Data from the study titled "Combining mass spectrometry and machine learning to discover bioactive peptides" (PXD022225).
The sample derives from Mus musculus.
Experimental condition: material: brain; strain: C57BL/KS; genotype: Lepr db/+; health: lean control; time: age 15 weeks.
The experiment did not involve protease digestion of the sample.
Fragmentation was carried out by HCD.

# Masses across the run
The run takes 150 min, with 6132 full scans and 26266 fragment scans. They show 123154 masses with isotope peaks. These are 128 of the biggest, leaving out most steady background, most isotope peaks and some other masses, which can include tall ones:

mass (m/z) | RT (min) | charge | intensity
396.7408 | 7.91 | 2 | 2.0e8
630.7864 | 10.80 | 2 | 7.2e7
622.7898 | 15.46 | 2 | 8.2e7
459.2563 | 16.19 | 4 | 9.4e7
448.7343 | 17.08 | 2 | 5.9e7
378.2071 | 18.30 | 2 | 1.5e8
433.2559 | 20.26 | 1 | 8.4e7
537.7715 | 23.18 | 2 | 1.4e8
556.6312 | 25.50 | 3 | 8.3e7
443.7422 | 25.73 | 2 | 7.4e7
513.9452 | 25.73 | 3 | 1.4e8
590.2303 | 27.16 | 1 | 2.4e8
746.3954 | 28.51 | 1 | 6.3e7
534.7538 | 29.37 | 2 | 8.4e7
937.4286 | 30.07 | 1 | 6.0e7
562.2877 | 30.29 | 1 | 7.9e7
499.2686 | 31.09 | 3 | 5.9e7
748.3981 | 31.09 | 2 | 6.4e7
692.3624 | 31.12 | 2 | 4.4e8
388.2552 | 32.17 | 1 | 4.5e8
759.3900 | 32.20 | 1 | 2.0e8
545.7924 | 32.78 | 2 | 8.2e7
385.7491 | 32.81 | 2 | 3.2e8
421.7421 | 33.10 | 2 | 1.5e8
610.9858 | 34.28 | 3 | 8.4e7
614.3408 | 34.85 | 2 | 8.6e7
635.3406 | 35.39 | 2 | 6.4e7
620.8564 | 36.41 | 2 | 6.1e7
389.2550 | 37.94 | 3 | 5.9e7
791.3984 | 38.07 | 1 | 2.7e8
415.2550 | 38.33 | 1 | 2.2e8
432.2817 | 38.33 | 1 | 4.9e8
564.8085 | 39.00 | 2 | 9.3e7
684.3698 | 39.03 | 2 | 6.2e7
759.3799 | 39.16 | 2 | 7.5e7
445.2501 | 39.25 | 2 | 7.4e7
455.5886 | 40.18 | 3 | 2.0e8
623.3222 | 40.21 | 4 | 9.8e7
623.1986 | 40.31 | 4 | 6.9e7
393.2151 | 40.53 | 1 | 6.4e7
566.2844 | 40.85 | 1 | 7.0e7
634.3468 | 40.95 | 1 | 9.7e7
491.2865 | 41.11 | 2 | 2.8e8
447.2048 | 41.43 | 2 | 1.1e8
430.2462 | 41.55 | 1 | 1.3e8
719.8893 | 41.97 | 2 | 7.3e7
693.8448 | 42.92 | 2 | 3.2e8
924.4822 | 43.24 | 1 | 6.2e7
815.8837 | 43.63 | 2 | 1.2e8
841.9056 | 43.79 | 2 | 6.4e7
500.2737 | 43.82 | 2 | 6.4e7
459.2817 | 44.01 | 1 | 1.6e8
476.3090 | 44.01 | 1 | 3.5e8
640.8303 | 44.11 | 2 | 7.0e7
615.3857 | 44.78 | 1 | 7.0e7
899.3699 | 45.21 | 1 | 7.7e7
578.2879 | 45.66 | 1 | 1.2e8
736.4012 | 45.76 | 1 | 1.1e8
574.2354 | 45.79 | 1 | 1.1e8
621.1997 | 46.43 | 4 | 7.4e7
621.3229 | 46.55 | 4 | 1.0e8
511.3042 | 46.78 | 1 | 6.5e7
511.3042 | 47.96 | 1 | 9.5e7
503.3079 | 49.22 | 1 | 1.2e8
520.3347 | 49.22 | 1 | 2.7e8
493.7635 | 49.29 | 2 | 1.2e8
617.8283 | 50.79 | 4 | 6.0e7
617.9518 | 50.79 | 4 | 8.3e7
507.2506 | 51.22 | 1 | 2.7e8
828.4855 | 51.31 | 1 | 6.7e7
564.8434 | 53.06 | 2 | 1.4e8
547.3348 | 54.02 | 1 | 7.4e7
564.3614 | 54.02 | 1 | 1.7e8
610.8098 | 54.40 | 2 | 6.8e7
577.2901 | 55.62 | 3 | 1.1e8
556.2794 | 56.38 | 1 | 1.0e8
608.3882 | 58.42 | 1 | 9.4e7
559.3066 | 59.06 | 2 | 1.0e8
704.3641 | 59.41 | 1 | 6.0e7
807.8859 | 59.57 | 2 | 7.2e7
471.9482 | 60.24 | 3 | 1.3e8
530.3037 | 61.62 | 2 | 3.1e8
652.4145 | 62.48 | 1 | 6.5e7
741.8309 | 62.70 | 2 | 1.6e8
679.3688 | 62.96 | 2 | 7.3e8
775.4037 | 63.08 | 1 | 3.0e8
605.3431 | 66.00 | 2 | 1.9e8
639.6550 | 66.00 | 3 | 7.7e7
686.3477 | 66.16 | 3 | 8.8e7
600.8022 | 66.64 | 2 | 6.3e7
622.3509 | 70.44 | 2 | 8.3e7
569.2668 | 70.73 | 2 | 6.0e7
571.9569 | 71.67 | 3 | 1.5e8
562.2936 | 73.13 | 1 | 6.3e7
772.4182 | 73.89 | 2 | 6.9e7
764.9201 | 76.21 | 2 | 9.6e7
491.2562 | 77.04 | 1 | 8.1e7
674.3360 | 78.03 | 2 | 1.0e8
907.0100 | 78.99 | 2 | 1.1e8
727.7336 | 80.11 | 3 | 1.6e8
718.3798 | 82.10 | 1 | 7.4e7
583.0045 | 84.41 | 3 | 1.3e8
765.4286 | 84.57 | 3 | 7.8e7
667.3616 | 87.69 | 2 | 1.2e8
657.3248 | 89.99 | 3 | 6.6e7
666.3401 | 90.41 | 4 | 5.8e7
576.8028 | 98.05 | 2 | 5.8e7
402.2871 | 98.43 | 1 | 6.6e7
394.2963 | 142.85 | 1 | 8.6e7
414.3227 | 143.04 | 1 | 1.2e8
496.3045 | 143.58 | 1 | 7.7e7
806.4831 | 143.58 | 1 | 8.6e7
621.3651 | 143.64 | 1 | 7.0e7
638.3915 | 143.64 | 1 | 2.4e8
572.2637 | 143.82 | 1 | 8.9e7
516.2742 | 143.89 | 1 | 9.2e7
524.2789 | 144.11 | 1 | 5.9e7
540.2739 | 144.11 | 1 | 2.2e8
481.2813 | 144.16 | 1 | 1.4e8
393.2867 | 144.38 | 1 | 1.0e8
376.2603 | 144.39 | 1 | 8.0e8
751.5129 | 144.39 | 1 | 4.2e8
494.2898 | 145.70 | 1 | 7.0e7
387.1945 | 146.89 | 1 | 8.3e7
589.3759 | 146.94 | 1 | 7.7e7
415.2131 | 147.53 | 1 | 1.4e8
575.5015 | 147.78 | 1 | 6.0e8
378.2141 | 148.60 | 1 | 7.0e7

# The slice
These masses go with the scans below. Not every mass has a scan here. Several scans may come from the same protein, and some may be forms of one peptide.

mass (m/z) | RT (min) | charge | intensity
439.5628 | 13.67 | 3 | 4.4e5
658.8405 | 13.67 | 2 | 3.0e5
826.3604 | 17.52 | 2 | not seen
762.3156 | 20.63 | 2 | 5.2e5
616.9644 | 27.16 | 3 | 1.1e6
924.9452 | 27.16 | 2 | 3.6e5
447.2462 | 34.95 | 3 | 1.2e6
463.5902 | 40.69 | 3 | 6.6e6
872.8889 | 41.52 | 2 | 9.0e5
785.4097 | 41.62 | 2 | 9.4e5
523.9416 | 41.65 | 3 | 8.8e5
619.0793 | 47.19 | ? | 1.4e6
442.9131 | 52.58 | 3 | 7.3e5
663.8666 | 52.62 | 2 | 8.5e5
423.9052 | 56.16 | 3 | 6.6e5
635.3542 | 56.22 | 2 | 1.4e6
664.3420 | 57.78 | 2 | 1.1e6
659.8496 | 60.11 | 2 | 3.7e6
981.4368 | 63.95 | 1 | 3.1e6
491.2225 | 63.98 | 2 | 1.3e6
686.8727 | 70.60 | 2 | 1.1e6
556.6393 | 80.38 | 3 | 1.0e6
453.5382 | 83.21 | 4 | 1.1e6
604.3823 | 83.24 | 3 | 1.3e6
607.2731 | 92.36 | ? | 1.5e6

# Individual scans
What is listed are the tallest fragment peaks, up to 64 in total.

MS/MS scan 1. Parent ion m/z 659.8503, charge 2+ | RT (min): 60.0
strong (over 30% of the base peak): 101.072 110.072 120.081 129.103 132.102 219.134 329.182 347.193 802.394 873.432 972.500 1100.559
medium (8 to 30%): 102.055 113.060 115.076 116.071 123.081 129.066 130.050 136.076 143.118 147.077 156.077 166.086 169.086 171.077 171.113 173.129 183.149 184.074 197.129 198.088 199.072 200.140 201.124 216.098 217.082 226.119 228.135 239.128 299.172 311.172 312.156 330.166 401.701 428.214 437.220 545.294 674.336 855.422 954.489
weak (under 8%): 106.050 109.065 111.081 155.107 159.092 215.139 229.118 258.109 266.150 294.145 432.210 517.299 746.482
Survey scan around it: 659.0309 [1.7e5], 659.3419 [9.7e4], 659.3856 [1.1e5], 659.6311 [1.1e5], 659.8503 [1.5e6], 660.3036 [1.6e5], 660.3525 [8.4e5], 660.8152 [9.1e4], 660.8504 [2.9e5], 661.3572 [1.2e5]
What each peak is:
| m/z | ion |
|---|---|
| 132.102 | y1 +L |
| 219.134 | y2 +S |
| 347.193 | y3 +Q |
| 517.299 | y5 +AV |
| 432.210 | b4 |
| 545.294 | b5 +I |
| 674.336 | b6 +E |
| 802.394 | b7 +Q |
| 401.701 | b7++ |
| 873.432 | b8 +A |
| 437.220 | b8++ |
| 972.500 | b9 +V |
| 1100.559 | b10 +Q |
| 201.124 | y2-H2O |
| 329.182 | y3-H2O |
| 330.166 | y3-NH3 |
| 855.422 | b8-H2O |
| 428.214 | b8-H2O++ |
| 954.489 | b9-H2O |
| 143.118 | int(AV-CO) |
| 171.113 | int(AV) |
| 198.088 | int(QS-H2O) |
| 199.072 | int(SE-H2O) |
| 200.140 | int(VQ-CO) |
| 216.098 | int(QS) |
| 217.082 | int(SE) |
| 228.135 | int(VQ) |
| 258.109 | int(EQ) |
| 299.172 | int(QAV) |
| 101.072 | imm Q |
| 102.055 | imm E |
Likeliest peptide: KSSEIEQAVQSL
Certainty: 0.99
From: Actin-related protein 2/3 complex subunit 5-like protein (Arpc5l, Q9D898)

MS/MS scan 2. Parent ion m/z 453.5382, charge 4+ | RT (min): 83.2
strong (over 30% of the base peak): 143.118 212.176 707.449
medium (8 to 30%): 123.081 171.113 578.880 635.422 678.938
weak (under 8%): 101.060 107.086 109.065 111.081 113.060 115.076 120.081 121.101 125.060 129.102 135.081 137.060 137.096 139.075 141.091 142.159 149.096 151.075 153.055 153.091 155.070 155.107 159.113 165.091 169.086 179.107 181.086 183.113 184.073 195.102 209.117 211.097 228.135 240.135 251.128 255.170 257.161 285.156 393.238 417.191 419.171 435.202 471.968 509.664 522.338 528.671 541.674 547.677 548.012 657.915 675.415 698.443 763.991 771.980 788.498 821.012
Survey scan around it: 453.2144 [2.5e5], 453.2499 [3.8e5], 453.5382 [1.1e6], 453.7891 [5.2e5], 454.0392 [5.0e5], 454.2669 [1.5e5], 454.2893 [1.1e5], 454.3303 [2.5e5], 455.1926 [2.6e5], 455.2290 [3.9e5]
What each peak is:
| m/z | ion |
|---|---|
| 675.415 | y6 |
| 788.498 | y7 +L |
| 522.338 | y9++ +RV |
| 578.880 | y10++ +I |
| 635.422 | y11++ +I |
| 678.938 | y12++ +S |
| 707.449 | y13++ +G |
| 471.968 | y13+++ |
| 763.991 | y14++ +L |
| 509.664 | y14+++ |
| 528.671 | y15+++ +G |
| 821.012 | y16++ +G |
| 547.677 | y16+++ |
| 171.113 | b2 +AV |
| 228.135 | b3 +G |
| 285.156 | b4 +G |
| 698.443 | y13-H2O++ |
| 143.118 | a2 |
| 257.161 | a4 |
| 548.012 | y16+++ isotope |
Likeliest peptide: AVGGLGSIIRVLTARKTV
Certainty: 0.99
From: Actin-related protein 2/3 complex subunit 5-like protein (Arpc5l, Q9D898)

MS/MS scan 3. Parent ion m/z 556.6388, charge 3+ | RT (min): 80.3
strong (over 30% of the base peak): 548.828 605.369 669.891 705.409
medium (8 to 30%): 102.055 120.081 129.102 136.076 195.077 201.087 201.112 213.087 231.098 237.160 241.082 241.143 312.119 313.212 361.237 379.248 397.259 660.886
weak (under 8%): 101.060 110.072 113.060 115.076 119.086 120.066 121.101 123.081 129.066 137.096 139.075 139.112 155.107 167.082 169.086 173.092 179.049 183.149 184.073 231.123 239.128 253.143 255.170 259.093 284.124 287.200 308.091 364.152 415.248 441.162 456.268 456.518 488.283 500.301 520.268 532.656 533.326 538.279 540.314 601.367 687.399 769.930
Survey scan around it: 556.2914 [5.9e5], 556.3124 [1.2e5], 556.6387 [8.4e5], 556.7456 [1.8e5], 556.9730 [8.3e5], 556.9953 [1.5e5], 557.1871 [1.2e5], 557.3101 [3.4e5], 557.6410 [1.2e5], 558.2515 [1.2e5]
What each peak is:
| m/z | ion |
|---|---|
| 488.283 | y4 |
| 601.367 | y5 +I |
| 500.301 | y8++ +REL |
| 548.828 | y9++ +P |
| 605.369 | y10++ +I |
| 669.891 | y11++ +E |
| 705.409 | y12++ +A |
| 769.930 | y13++ +E |
| 259.093 | b2 +EE |
| 540.314 | y9-NH3++ |
| 660.886 | y11-H2O++ |
| 241.082 | b2-H2O |
| 312.119 | b3-H2O |
| 441.162 | b4-H2O |
| 102.055 | a1 |
| 231.098 | a2 |
| 173.092 | int(EA-CO) |
| 201.087 | int(EA) |
Likeliest peptide: EEAEIPRELIERLA
Certainty: 0.99
From: Platelet-derived growth factor subunit A (Pdgfa, P20033)

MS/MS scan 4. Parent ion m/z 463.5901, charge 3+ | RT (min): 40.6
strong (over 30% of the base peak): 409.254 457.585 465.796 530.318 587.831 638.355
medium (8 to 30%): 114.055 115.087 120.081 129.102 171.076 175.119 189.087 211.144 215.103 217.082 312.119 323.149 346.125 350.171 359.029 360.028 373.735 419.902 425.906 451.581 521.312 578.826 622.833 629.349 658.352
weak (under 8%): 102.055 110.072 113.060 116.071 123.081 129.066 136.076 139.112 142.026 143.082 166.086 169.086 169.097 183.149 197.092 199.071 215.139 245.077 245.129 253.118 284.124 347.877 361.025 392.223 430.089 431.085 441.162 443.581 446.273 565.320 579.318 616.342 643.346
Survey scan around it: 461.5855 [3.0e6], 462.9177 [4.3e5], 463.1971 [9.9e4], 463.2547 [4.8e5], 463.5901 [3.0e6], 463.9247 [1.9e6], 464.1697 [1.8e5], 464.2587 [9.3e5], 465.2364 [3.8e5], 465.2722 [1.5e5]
What each peak is:
| m/z | ion |
|---|---|
| 175.119 | y1 +R |
| 373.735 | y6++ |
| 409.254 | y7++ +A |
| 465.796 | y8++ +L |
| 530.318 | y9++ +E |
| 587.831 | y10++ +D |
| 392.223 | y10+++ |
| 638.355 | y11++ +T |
| 425.906 | y11+++ |
| 114.055 | b1 +(+42.01)-A |
| 215.103 | b2 +T |
| 521.312 | y9-H2O++ |
| 578.826 | y10-H2O++ |
| 579.318 | y10-NH3++ |
| 629.349 | y11-H2O++ |
| 197.092 | b2-H2O |
| 312.119 | b3-H2O |
| 441.162 | b4-H2O |
| 457.585 | prec-H2O+++ |
| 189.087 | int(TD-CO) |
| 199.071 | int(TD-H2O) |
| 217.082 | int(TD) |
| 245.077 | int(DE) |
| 346.125 | int(TDE) |
| 102.055 | imm E |
Likeliest peptide: (+42.01)-ATDELASKLSRR
Certainty: 0.99
From: EF-hand domain-containing protein D2 (Efhd2, Q9D8Y0)

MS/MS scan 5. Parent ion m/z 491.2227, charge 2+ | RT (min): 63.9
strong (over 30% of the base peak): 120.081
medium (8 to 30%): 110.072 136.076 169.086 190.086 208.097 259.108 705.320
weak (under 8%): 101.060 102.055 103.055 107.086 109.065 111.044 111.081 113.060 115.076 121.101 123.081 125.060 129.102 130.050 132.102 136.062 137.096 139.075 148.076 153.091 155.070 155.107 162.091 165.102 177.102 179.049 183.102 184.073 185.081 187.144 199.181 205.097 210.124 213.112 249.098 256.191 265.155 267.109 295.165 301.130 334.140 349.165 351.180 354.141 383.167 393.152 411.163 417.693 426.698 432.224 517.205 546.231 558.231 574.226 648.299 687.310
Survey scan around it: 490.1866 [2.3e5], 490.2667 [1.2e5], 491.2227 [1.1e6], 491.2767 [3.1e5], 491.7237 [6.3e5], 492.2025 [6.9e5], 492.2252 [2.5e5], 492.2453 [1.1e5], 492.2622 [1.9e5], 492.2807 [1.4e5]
What each peak is:
| m/z | ion |
|---|---|
| 132.102 | y1 +L |
| 295.165 | y2 +Y |
| 432.224 | y3 +H |
| 648.299 | y5 +SE |
| 705.320 | y6 +G |
| 426.698 | y7++ +F |
| 130.050 | b1 +(+42.01)-S |
| 334.140 | b3 +FG |
| 687.310 | y6-H2O |
| 417.693 | y7-H2O++ |
| 259.108 | b2-H2O |
| 102.055 | a1 |
| 177.102 | int(FG-CO) |
| 205.097 | int(FG) |
| 249.098 | int(EH-H2O) |
| 267.109 | int(EH) |
| 301.130 | int(HY) |
| 354.141 | int(SEH) |
| 411.163 | int(GSEH) |
| 517.205 | int(SEHY) |
| 110.072 | imm H |
| 120.081 | imm F |
| 136.076 | imm Y |
Likeliest peptide: (+42.01)-SFGSEHYL
Certainty: 0.95
From: Alpha-internexin (Ina, P46660)

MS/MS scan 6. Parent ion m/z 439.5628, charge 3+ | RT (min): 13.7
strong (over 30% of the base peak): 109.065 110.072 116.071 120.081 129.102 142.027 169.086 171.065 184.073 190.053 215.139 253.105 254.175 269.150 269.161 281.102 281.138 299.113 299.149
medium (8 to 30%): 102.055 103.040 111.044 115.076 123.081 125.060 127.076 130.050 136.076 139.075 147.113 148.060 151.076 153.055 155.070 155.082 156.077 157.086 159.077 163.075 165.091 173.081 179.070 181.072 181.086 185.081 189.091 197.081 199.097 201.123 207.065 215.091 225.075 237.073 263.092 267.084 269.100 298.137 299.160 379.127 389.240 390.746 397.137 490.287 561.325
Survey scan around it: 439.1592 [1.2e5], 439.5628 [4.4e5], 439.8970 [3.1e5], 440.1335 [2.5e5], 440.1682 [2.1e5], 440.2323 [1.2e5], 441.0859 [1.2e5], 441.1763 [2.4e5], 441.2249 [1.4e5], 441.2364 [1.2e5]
What each peak is:
| m/z | ion |
|---|---|
| 147.113 | y1 +K |
| 389.240 | y3 +IE |
| 490.287 | y4 +T |
| 561.325 | y5 +A |
| 129.102 | y1-H2O |
| 102.055 | imm E |
Likeliest peptide: PKADDASAATIEK
Certainty: 0.90
From: WW domain-binding protein 11 (Wbp11, Q923D5)

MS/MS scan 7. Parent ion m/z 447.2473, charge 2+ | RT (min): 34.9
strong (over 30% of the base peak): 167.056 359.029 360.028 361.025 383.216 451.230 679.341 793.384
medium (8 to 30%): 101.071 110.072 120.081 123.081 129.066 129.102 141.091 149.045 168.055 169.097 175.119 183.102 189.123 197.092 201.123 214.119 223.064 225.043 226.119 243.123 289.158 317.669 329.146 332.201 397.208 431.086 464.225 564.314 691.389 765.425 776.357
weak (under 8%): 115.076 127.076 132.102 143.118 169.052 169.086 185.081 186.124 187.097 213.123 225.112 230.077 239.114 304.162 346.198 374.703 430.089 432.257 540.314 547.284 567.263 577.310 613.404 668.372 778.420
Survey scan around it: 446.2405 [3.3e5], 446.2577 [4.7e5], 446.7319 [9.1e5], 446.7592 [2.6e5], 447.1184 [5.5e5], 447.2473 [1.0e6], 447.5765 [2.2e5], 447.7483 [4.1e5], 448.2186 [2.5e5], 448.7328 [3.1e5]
What each peak is:
| m/z | ion |
|---|---|
| 132.102 | y1 +L |
| 189.123 | y2 +G |
| 540.314 | y5 +THL |
| 668.372 | y6 +Q |
| 765.425 | y7 +P |
| 383.216 | y7++ |
| 129.066 | b2 +GA |
| 226.119 | b3 +P |
| 374.703 | y7-NH3++ |
| 101.071 | a2 |
| 464.225 | int(PQTH) |
| 577.310 | int(PQTHL) |
| 110.072 | imm H |
Likeliest peptide: GAPQTHLGL
Certainty: 0.80
From: EF-hand domain-containing protein D2 (Efhd2, Q9D8Y0) (or a close relative), if the peptide is right

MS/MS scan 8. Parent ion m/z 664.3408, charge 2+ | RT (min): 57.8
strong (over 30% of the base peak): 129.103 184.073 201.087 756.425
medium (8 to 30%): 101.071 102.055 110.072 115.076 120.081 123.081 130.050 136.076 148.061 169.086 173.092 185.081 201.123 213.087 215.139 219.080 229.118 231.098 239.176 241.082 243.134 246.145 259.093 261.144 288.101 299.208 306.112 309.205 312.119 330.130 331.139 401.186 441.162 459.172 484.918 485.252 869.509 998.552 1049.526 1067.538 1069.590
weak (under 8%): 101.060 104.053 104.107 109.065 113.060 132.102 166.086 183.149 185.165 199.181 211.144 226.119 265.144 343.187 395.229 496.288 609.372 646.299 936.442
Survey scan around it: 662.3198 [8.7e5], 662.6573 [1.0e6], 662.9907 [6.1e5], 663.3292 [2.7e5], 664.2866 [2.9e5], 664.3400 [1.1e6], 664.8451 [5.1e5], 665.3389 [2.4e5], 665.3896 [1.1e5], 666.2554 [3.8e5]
Compared with scan 3, this peptide measures about 340.23 Da lighter. The peaks in common include that scan's b2. Moved by the same mass: that scan's y4 to 148.061 (y1 here), y5 to 261.144 (y2 here).
What each peak is:
| m/z | ion |
|---|---|
| 148.061 | y1 +E |
| 261.144 | y2 +I |
| 756.425 | y6 |
| 869.509 | y7 +I |
| 998.552 | y8 +E |
| 1069.590 | y9 +A |
| 259.093 | b2 +EE |
| 330.130 | b3 +A |
| 459.172 | b4 +E |
| 1067.538 | b9 |
| 130.050 | y1-H2O |
| 243.134 | y2-H2O |
| 241.082 | b2-H2O |
| 312.119 | b3-H2O |
| 441.162 | b4-H2O |
| 936.442 | b8-H2O |
| 1049.526 | b9-H2O |
| 102.055 | a1 |
| 231.098 | a2 |
| 173.092 | int(EA-CO) |
| 183.149 | int(IP-CO) |
| 201.087 | int(EA) |
| 211.144 | int(IP) |
| 496.288 | int(EIPR) |
| 609.372 | int(PRELI) |
Likeliest peptide: EEAEIPRELIE
Certainty: 0.99
From: Platelet-derived growth factor subunit A (Pdgfa, P20033)

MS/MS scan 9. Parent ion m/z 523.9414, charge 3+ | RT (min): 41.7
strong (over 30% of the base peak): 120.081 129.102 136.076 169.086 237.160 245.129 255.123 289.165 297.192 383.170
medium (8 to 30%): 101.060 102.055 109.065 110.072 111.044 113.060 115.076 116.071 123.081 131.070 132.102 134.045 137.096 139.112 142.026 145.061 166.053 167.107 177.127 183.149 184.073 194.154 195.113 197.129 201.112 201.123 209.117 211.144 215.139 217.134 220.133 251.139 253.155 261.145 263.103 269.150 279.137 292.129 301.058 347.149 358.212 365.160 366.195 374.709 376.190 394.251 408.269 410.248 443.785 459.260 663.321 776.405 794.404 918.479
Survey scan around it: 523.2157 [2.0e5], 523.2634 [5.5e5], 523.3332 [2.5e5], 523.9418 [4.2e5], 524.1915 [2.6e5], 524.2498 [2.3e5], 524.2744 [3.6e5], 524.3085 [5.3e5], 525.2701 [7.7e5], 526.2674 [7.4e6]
What each peak is:
| m/z | ion |
|---|---|
| 134.045 | y1 +D |
| 794.404 | y7 |
| 663.321 | b6 |
| 776.405 | b7 +I |
| 918.479 | b9 +AA |
| 184.073 | b2-H2O |
| 120.081 | imm F |
| 136.076 | imm Y |
Likeliest peptide: SNTRFGIAAKYQVD
Certainty: 0.90
From: Non-selective voltage-gated ion channel VDAC1 (Vdac1, Q60932)

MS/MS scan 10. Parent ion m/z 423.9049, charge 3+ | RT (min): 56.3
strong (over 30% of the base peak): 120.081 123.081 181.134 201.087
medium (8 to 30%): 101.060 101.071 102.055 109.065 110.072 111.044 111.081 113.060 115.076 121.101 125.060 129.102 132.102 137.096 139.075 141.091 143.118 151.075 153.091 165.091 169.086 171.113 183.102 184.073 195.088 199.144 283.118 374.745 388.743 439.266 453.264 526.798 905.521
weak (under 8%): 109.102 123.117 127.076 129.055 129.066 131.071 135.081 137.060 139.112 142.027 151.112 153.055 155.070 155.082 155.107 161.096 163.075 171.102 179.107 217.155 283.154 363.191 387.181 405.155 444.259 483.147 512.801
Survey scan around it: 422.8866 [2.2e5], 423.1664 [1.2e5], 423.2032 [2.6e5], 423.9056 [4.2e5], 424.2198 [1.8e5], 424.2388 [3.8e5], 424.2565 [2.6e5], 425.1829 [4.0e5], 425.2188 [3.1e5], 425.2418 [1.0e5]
What each peak is:
| m/z | ion |
|---|---|
| 195.088 | b2 +GH |
| 388.743 | b8++ |
| 905.521 | b9 +E |
| 453.264 | b9++ |
| 526.798 | b10++ +F |
| 201.087 | y2-NH3 |
| 153.091 | b3-H2O++ |
| 444.259 | b9-H2O++ |
| 101.071 | imm Q |
| 102.055 | imm E |
| 110.072 | imm H |
| 120.081 | imm F |
Likeliest peptide: GHKLGLGLEFQA
Certainty: 0.90
From: Non-selective voltage-gated ion channel VDAC1 (Vdac1, Q60932)

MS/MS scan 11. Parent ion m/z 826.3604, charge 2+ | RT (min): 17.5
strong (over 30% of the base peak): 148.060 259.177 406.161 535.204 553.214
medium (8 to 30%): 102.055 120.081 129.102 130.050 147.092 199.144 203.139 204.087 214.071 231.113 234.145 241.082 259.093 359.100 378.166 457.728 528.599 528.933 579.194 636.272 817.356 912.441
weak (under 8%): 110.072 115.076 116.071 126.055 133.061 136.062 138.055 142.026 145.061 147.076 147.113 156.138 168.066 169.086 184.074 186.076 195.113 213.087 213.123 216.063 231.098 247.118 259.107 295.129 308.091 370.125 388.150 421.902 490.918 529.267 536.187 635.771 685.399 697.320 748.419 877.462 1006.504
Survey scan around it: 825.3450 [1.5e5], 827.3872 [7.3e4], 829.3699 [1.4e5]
What each peak is:
| m/z | ion |
|---|---|
| 147.113 | y1 +K |
| 234.145 | y2 +S |
| 748.419 | y7 |
| 877.462 | y8 +E |
| 1006.504 | y9 +E |
| 697.320 | y12++ +EEE |
| 259.093 | b2 +EE |
| 129.102 | y1-H2O |
| 241.082 | b2-H2O |
| 370.125 | b3-H2O |
| 102.055 | a1 |
| 231.098 | a2 |
| 817.356 | prec-H2O++ |
Likeliest peptide: EEEEEEEASKEVSK
Certainty: 0.90
From: Alpha-internexin (Ina, P46660)

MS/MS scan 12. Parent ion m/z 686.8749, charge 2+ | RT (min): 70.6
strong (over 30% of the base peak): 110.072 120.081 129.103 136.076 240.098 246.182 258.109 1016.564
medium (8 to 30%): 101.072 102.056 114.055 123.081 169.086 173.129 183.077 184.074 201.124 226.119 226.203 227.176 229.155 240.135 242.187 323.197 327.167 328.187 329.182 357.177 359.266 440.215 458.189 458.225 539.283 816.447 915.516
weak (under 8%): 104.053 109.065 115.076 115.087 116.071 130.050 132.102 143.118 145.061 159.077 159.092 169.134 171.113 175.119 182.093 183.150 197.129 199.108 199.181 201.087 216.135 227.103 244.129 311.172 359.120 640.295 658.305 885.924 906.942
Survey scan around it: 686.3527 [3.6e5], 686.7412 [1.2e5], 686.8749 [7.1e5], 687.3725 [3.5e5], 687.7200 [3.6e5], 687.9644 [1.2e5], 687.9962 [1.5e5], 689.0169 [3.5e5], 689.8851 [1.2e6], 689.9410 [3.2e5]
What each peak is:
| m/z | ion |
|---|---|
| 246.182 | y2 +KV |
| 359.266 | y3 +I |
| 816.447 | y7 |
| 915.516 | y8 +V |
| 1016.564 | y9 +T |
| 114.055 | b1 +(+42.01)-A |
| 201.087 | b2 +S |
| 258.109 | b3 +G |
| 357.177 | b4 +V |
| 458.225 | b5 +T |
| 229.155 | y2-NH3 |
| 183.077 | b2-H2O |
| 240.098 | b3-H2O |
| 440.215 | b5-H2O |
| 539.283 | b6-H2O |
| 329.182 | a4 |
| 226.119 | int(SGV-H2O) |
| 244.129 | int(SGV) |
| 359.120 | int(NDE) |
| 458.189 | int(VNDE) |
| 102.056 | imm E |
Likeliest peptide: (+42.01)-ASGVTVNDEVIKV
Certainty: 0.99
From: Cofilin-2 (Cfl2, P45591)

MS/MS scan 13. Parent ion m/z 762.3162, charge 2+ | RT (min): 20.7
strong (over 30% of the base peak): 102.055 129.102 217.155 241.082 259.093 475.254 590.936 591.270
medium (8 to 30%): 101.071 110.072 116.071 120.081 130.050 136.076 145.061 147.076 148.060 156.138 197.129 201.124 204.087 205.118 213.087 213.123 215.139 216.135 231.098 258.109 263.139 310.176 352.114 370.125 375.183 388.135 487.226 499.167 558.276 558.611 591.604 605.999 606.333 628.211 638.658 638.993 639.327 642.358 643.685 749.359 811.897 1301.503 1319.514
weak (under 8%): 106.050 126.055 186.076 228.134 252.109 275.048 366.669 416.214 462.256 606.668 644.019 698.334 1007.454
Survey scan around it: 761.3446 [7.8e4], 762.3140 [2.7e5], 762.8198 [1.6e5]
What each peak is:
| m/z | ion |
|---|---|
| 106.050 | y1 +S |
| 205.118 | y2 +V |
| 462.256 | y4 +KE |
| 1007.454 | y9 |
| 259.093 | b2 +EE |
| 388.135 | b3 +E |
| 1319.514 | b11 |
| 241.082 | b2-H2O |
| 370.125 | b3-H2O |
| 499.167 | b4-H2O |
| 628.211 | b5-H2O |
| 1301.503 | b11-H2O |
| 102.055 | a1 |
| 231.098 | a2 |
| 416.214 | int(EASK) |
Likeliest peptide: EEEEEEEASKEVS
Certainty: 0.99
From: Alpha-internexin (Ina, P46660)

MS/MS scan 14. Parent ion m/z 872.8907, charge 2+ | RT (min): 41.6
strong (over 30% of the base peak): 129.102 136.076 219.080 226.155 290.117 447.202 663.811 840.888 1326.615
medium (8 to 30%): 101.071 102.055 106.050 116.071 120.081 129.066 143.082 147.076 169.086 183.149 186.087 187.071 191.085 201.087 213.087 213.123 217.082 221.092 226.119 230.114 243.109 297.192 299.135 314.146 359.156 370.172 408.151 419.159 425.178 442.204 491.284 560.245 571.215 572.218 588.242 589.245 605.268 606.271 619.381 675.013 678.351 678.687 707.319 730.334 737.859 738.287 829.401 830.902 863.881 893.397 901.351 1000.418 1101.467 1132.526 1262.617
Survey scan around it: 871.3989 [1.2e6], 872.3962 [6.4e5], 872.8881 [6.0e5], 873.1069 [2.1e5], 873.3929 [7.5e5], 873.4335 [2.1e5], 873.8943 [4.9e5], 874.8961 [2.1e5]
What each peak is:
| m/z | ion |
|---|---|
| 738.287 | y5 |
| 901.351 | y6 +Y |
| 1000.418 | y7 +V |
| 1101.467 | y8 +T |
| 1326.615 | y10 +PK |
| 663.811 | y10++ |
| 219.080 | b2 +SM |
| 290.117 | b3 +A |
| 419.159 | b4 +E |
| 217.082 | y2-CH4SO |
| 1262.617 | y10-CH4SO |
| 191.085 | a2 |
| 840.888 | prec-CH4SO++ |
| 863.881 | prec-H2O++ |
| 102.055 | imm E |
| 136.076 | imm Y |
Likeliest peptide: SMAEPKTVYWDRDM(+15.99)
Certainty: 0.75
Could also be: SMAEPKTVYW(+15.99)DRDM, probability 0.20
The peaks do not settle the modification site.
From: Beta-2-microglobulin (B2m, P01887)

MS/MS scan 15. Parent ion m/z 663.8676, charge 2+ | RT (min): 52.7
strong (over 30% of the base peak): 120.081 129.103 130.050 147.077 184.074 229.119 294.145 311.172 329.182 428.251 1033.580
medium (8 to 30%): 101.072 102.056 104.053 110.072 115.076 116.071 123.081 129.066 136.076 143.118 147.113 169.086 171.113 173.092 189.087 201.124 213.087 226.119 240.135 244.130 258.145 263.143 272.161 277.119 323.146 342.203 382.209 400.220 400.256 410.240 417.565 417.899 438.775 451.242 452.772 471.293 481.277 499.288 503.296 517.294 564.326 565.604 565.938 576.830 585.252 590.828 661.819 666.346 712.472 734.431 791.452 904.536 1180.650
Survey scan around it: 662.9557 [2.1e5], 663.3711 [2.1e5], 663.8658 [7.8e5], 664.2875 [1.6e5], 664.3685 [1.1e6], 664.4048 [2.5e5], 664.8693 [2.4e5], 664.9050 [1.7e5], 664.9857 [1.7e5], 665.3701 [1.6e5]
What each peak is:
| m/z | ion |
|---|---|
| 147.077 | y1 +Q |
| 294.145 | y2 +F |
| 129.066 | b2 +AG |
| 323.146 | b4 +GH |
| 451.242 | b5 +K |
| 564.326 | b6 +L |
| 734.431 | b8 +GL |
| 791.452 | b9 +G |
| 904.536 | b10 +L |
| 452.772 | b10++ |
| 1033.580 | b11 +E |
| 517.294 | b11++ |
| 1180.650 | b12 +F |
| 590.828 | b12++ |
| 130.050 | y1-NH3 |
| 277.119 | y2-NH3 |
| 101.072 | a2 |
| 102.056 | imm E |
| 110.072 | imm H |
| 120.081 | imm F |
Likeliest peptide: AGGHKLGLGLEFQ
Certainty: 0.99
From: Non-selective voltage-gated ion channel VDAC1 (Vdac1, Q60932)

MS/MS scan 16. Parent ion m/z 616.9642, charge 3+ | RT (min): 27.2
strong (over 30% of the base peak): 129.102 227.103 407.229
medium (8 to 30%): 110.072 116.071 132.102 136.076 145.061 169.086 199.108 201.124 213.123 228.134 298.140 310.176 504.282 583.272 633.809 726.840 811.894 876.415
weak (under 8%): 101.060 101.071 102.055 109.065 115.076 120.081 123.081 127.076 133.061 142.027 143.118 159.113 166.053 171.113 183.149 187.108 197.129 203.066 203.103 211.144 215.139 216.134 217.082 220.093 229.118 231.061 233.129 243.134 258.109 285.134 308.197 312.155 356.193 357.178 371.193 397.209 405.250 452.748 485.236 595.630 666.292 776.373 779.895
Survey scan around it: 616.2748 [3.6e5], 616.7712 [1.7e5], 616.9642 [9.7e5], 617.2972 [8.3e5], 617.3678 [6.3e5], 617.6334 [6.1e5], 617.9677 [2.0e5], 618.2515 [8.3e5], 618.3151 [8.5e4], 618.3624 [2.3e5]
What each peak is:
| m/z | ion |
|---|---|
| 220.093 | y2 +NS |
| 633.809 | y11++ |
| 726.840 | y13++ +AD |
| 776.373 | y14++ +V |
| 811.894 | y15++ +A |
| 876.415 | y16++ +E |
| 227.103 | b2 +PE |
| 298.140 | b3 +A |
| 397.209 | b4 +V |
| 583.272 | b6 +AD |
| 203.066 | y2-NH3 |
| 779.895 | y15-CH4SO++ |
| 199.108 | a2 |
| 595.630 | prec-CH4SO+++ |
| 357.178 | int(AVAD) |
| 371.193 | int(EAVA) |
| 101.071 | imm Q |
| 102.055 | imm E |
Likeliest peptide: PEAVADVRQSVDM(+15.99)SKNS
Certainty: 0.90
From: Adrenodoxin, mitochondrial (Fdx1, P46656)

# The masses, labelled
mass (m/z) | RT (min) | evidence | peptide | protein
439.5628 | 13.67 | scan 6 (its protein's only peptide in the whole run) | PKADDASAATIEK | Wbp11 (rests on one peptide)
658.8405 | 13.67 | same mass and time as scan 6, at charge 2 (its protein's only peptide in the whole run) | PKADDASAATIEK | Wbp11 (rests on one peptide)
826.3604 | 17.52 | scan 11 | EEEEEEEASKEVSK | Ina
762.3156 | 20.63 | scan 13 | EEEEEEEASKEVS | Ina
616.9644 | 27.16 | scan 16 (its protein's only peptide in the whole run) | PEAVADVRQSVDM(+15.99)SKNS | Fdx1 (rests on one peptide)
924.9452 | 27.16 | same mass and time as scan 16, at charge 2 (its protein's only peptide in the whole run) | PEAVADVRQSVDM(+15.99)SKNS | Fdx1 (rests on one peptide)
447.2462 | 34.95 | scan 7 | GAPQTHLGL (uncertain) | Efhd2 (or a close relative), if the peptide is right
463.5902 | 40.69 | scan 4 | (+42.01)-ATDELASKLSRR | Efhd2
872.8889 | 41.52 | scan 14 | SMAEPKTVYWDRDM(+15.99) (site uncertain) | B2m
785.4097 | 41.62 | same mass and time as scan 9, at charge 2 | SNTRFGIAAKYQVD | Vdac1
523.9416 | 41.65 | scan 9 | SNTRFGIAAKYQVD | Vdac1
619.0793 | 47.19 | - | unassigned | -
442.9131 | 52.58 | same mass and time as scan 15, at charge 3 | AGGHKLGLGLEFQ | Vdac1
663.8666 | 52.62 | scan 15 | AGGHKLGLGLEFQ | Vdac1
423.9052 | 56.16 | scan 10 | GHKLGLGLEFQA | Vdac1
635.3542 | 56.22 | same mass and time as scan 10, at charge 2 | GHKLGLGLEFQA | Vdac1
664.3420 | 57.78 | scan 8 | EEAEIPRELIE | Pdgfa
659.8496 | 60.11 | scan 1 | KSSEIEQAVQSL | Arpc5l
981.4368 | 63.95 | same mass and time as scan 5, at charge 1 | (+42.01)-SFGSEHYL | Ina
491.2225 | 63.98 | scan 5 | (+42.01)-SFGSEHYL | Ina
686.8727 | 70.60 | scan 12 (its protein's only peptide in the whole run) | (+42.01)-ASGVTVNDEVIKV | Cfl2 (rests on one peptide)
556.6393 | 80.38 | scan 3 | EEAEIPRELIERLA | Pdgfa
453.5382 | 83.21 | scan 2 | AVGGLGSIIRVLTARKTV | Arpc5l
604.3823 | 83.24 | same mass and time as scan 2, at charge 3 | AVGGLGSIIRVLTARKTV | Arpc5l
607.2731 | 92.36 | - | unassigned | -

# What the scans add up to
- Scans 1 and 2: 2 peptides of Actin-related protein 2/3 complex subunit 5-like protein (Arpc5l, Q9D898). These scans cover residues 89-100 and 136-153 of its 153 residues.
- Scans 3 and 8: 2 peptides of Platelet-derived growth factor subunit A (Pdgfa, P20033). These scans cover residues 21-34 of its 211 residues.
- Scans 5, 11 and 13: 3 peptides of Alpha-internexin (Ina, P46660). These scans cover residues 2-9 and 450-463 of its 501 residues.
- Scans 9, 10 and 15: 3 peptides of Non-selective voltage-gated ion channel VDAC1 (Vdac1, Q60932). These scans cover residues 228-241 and 283-296 of its 296 residues.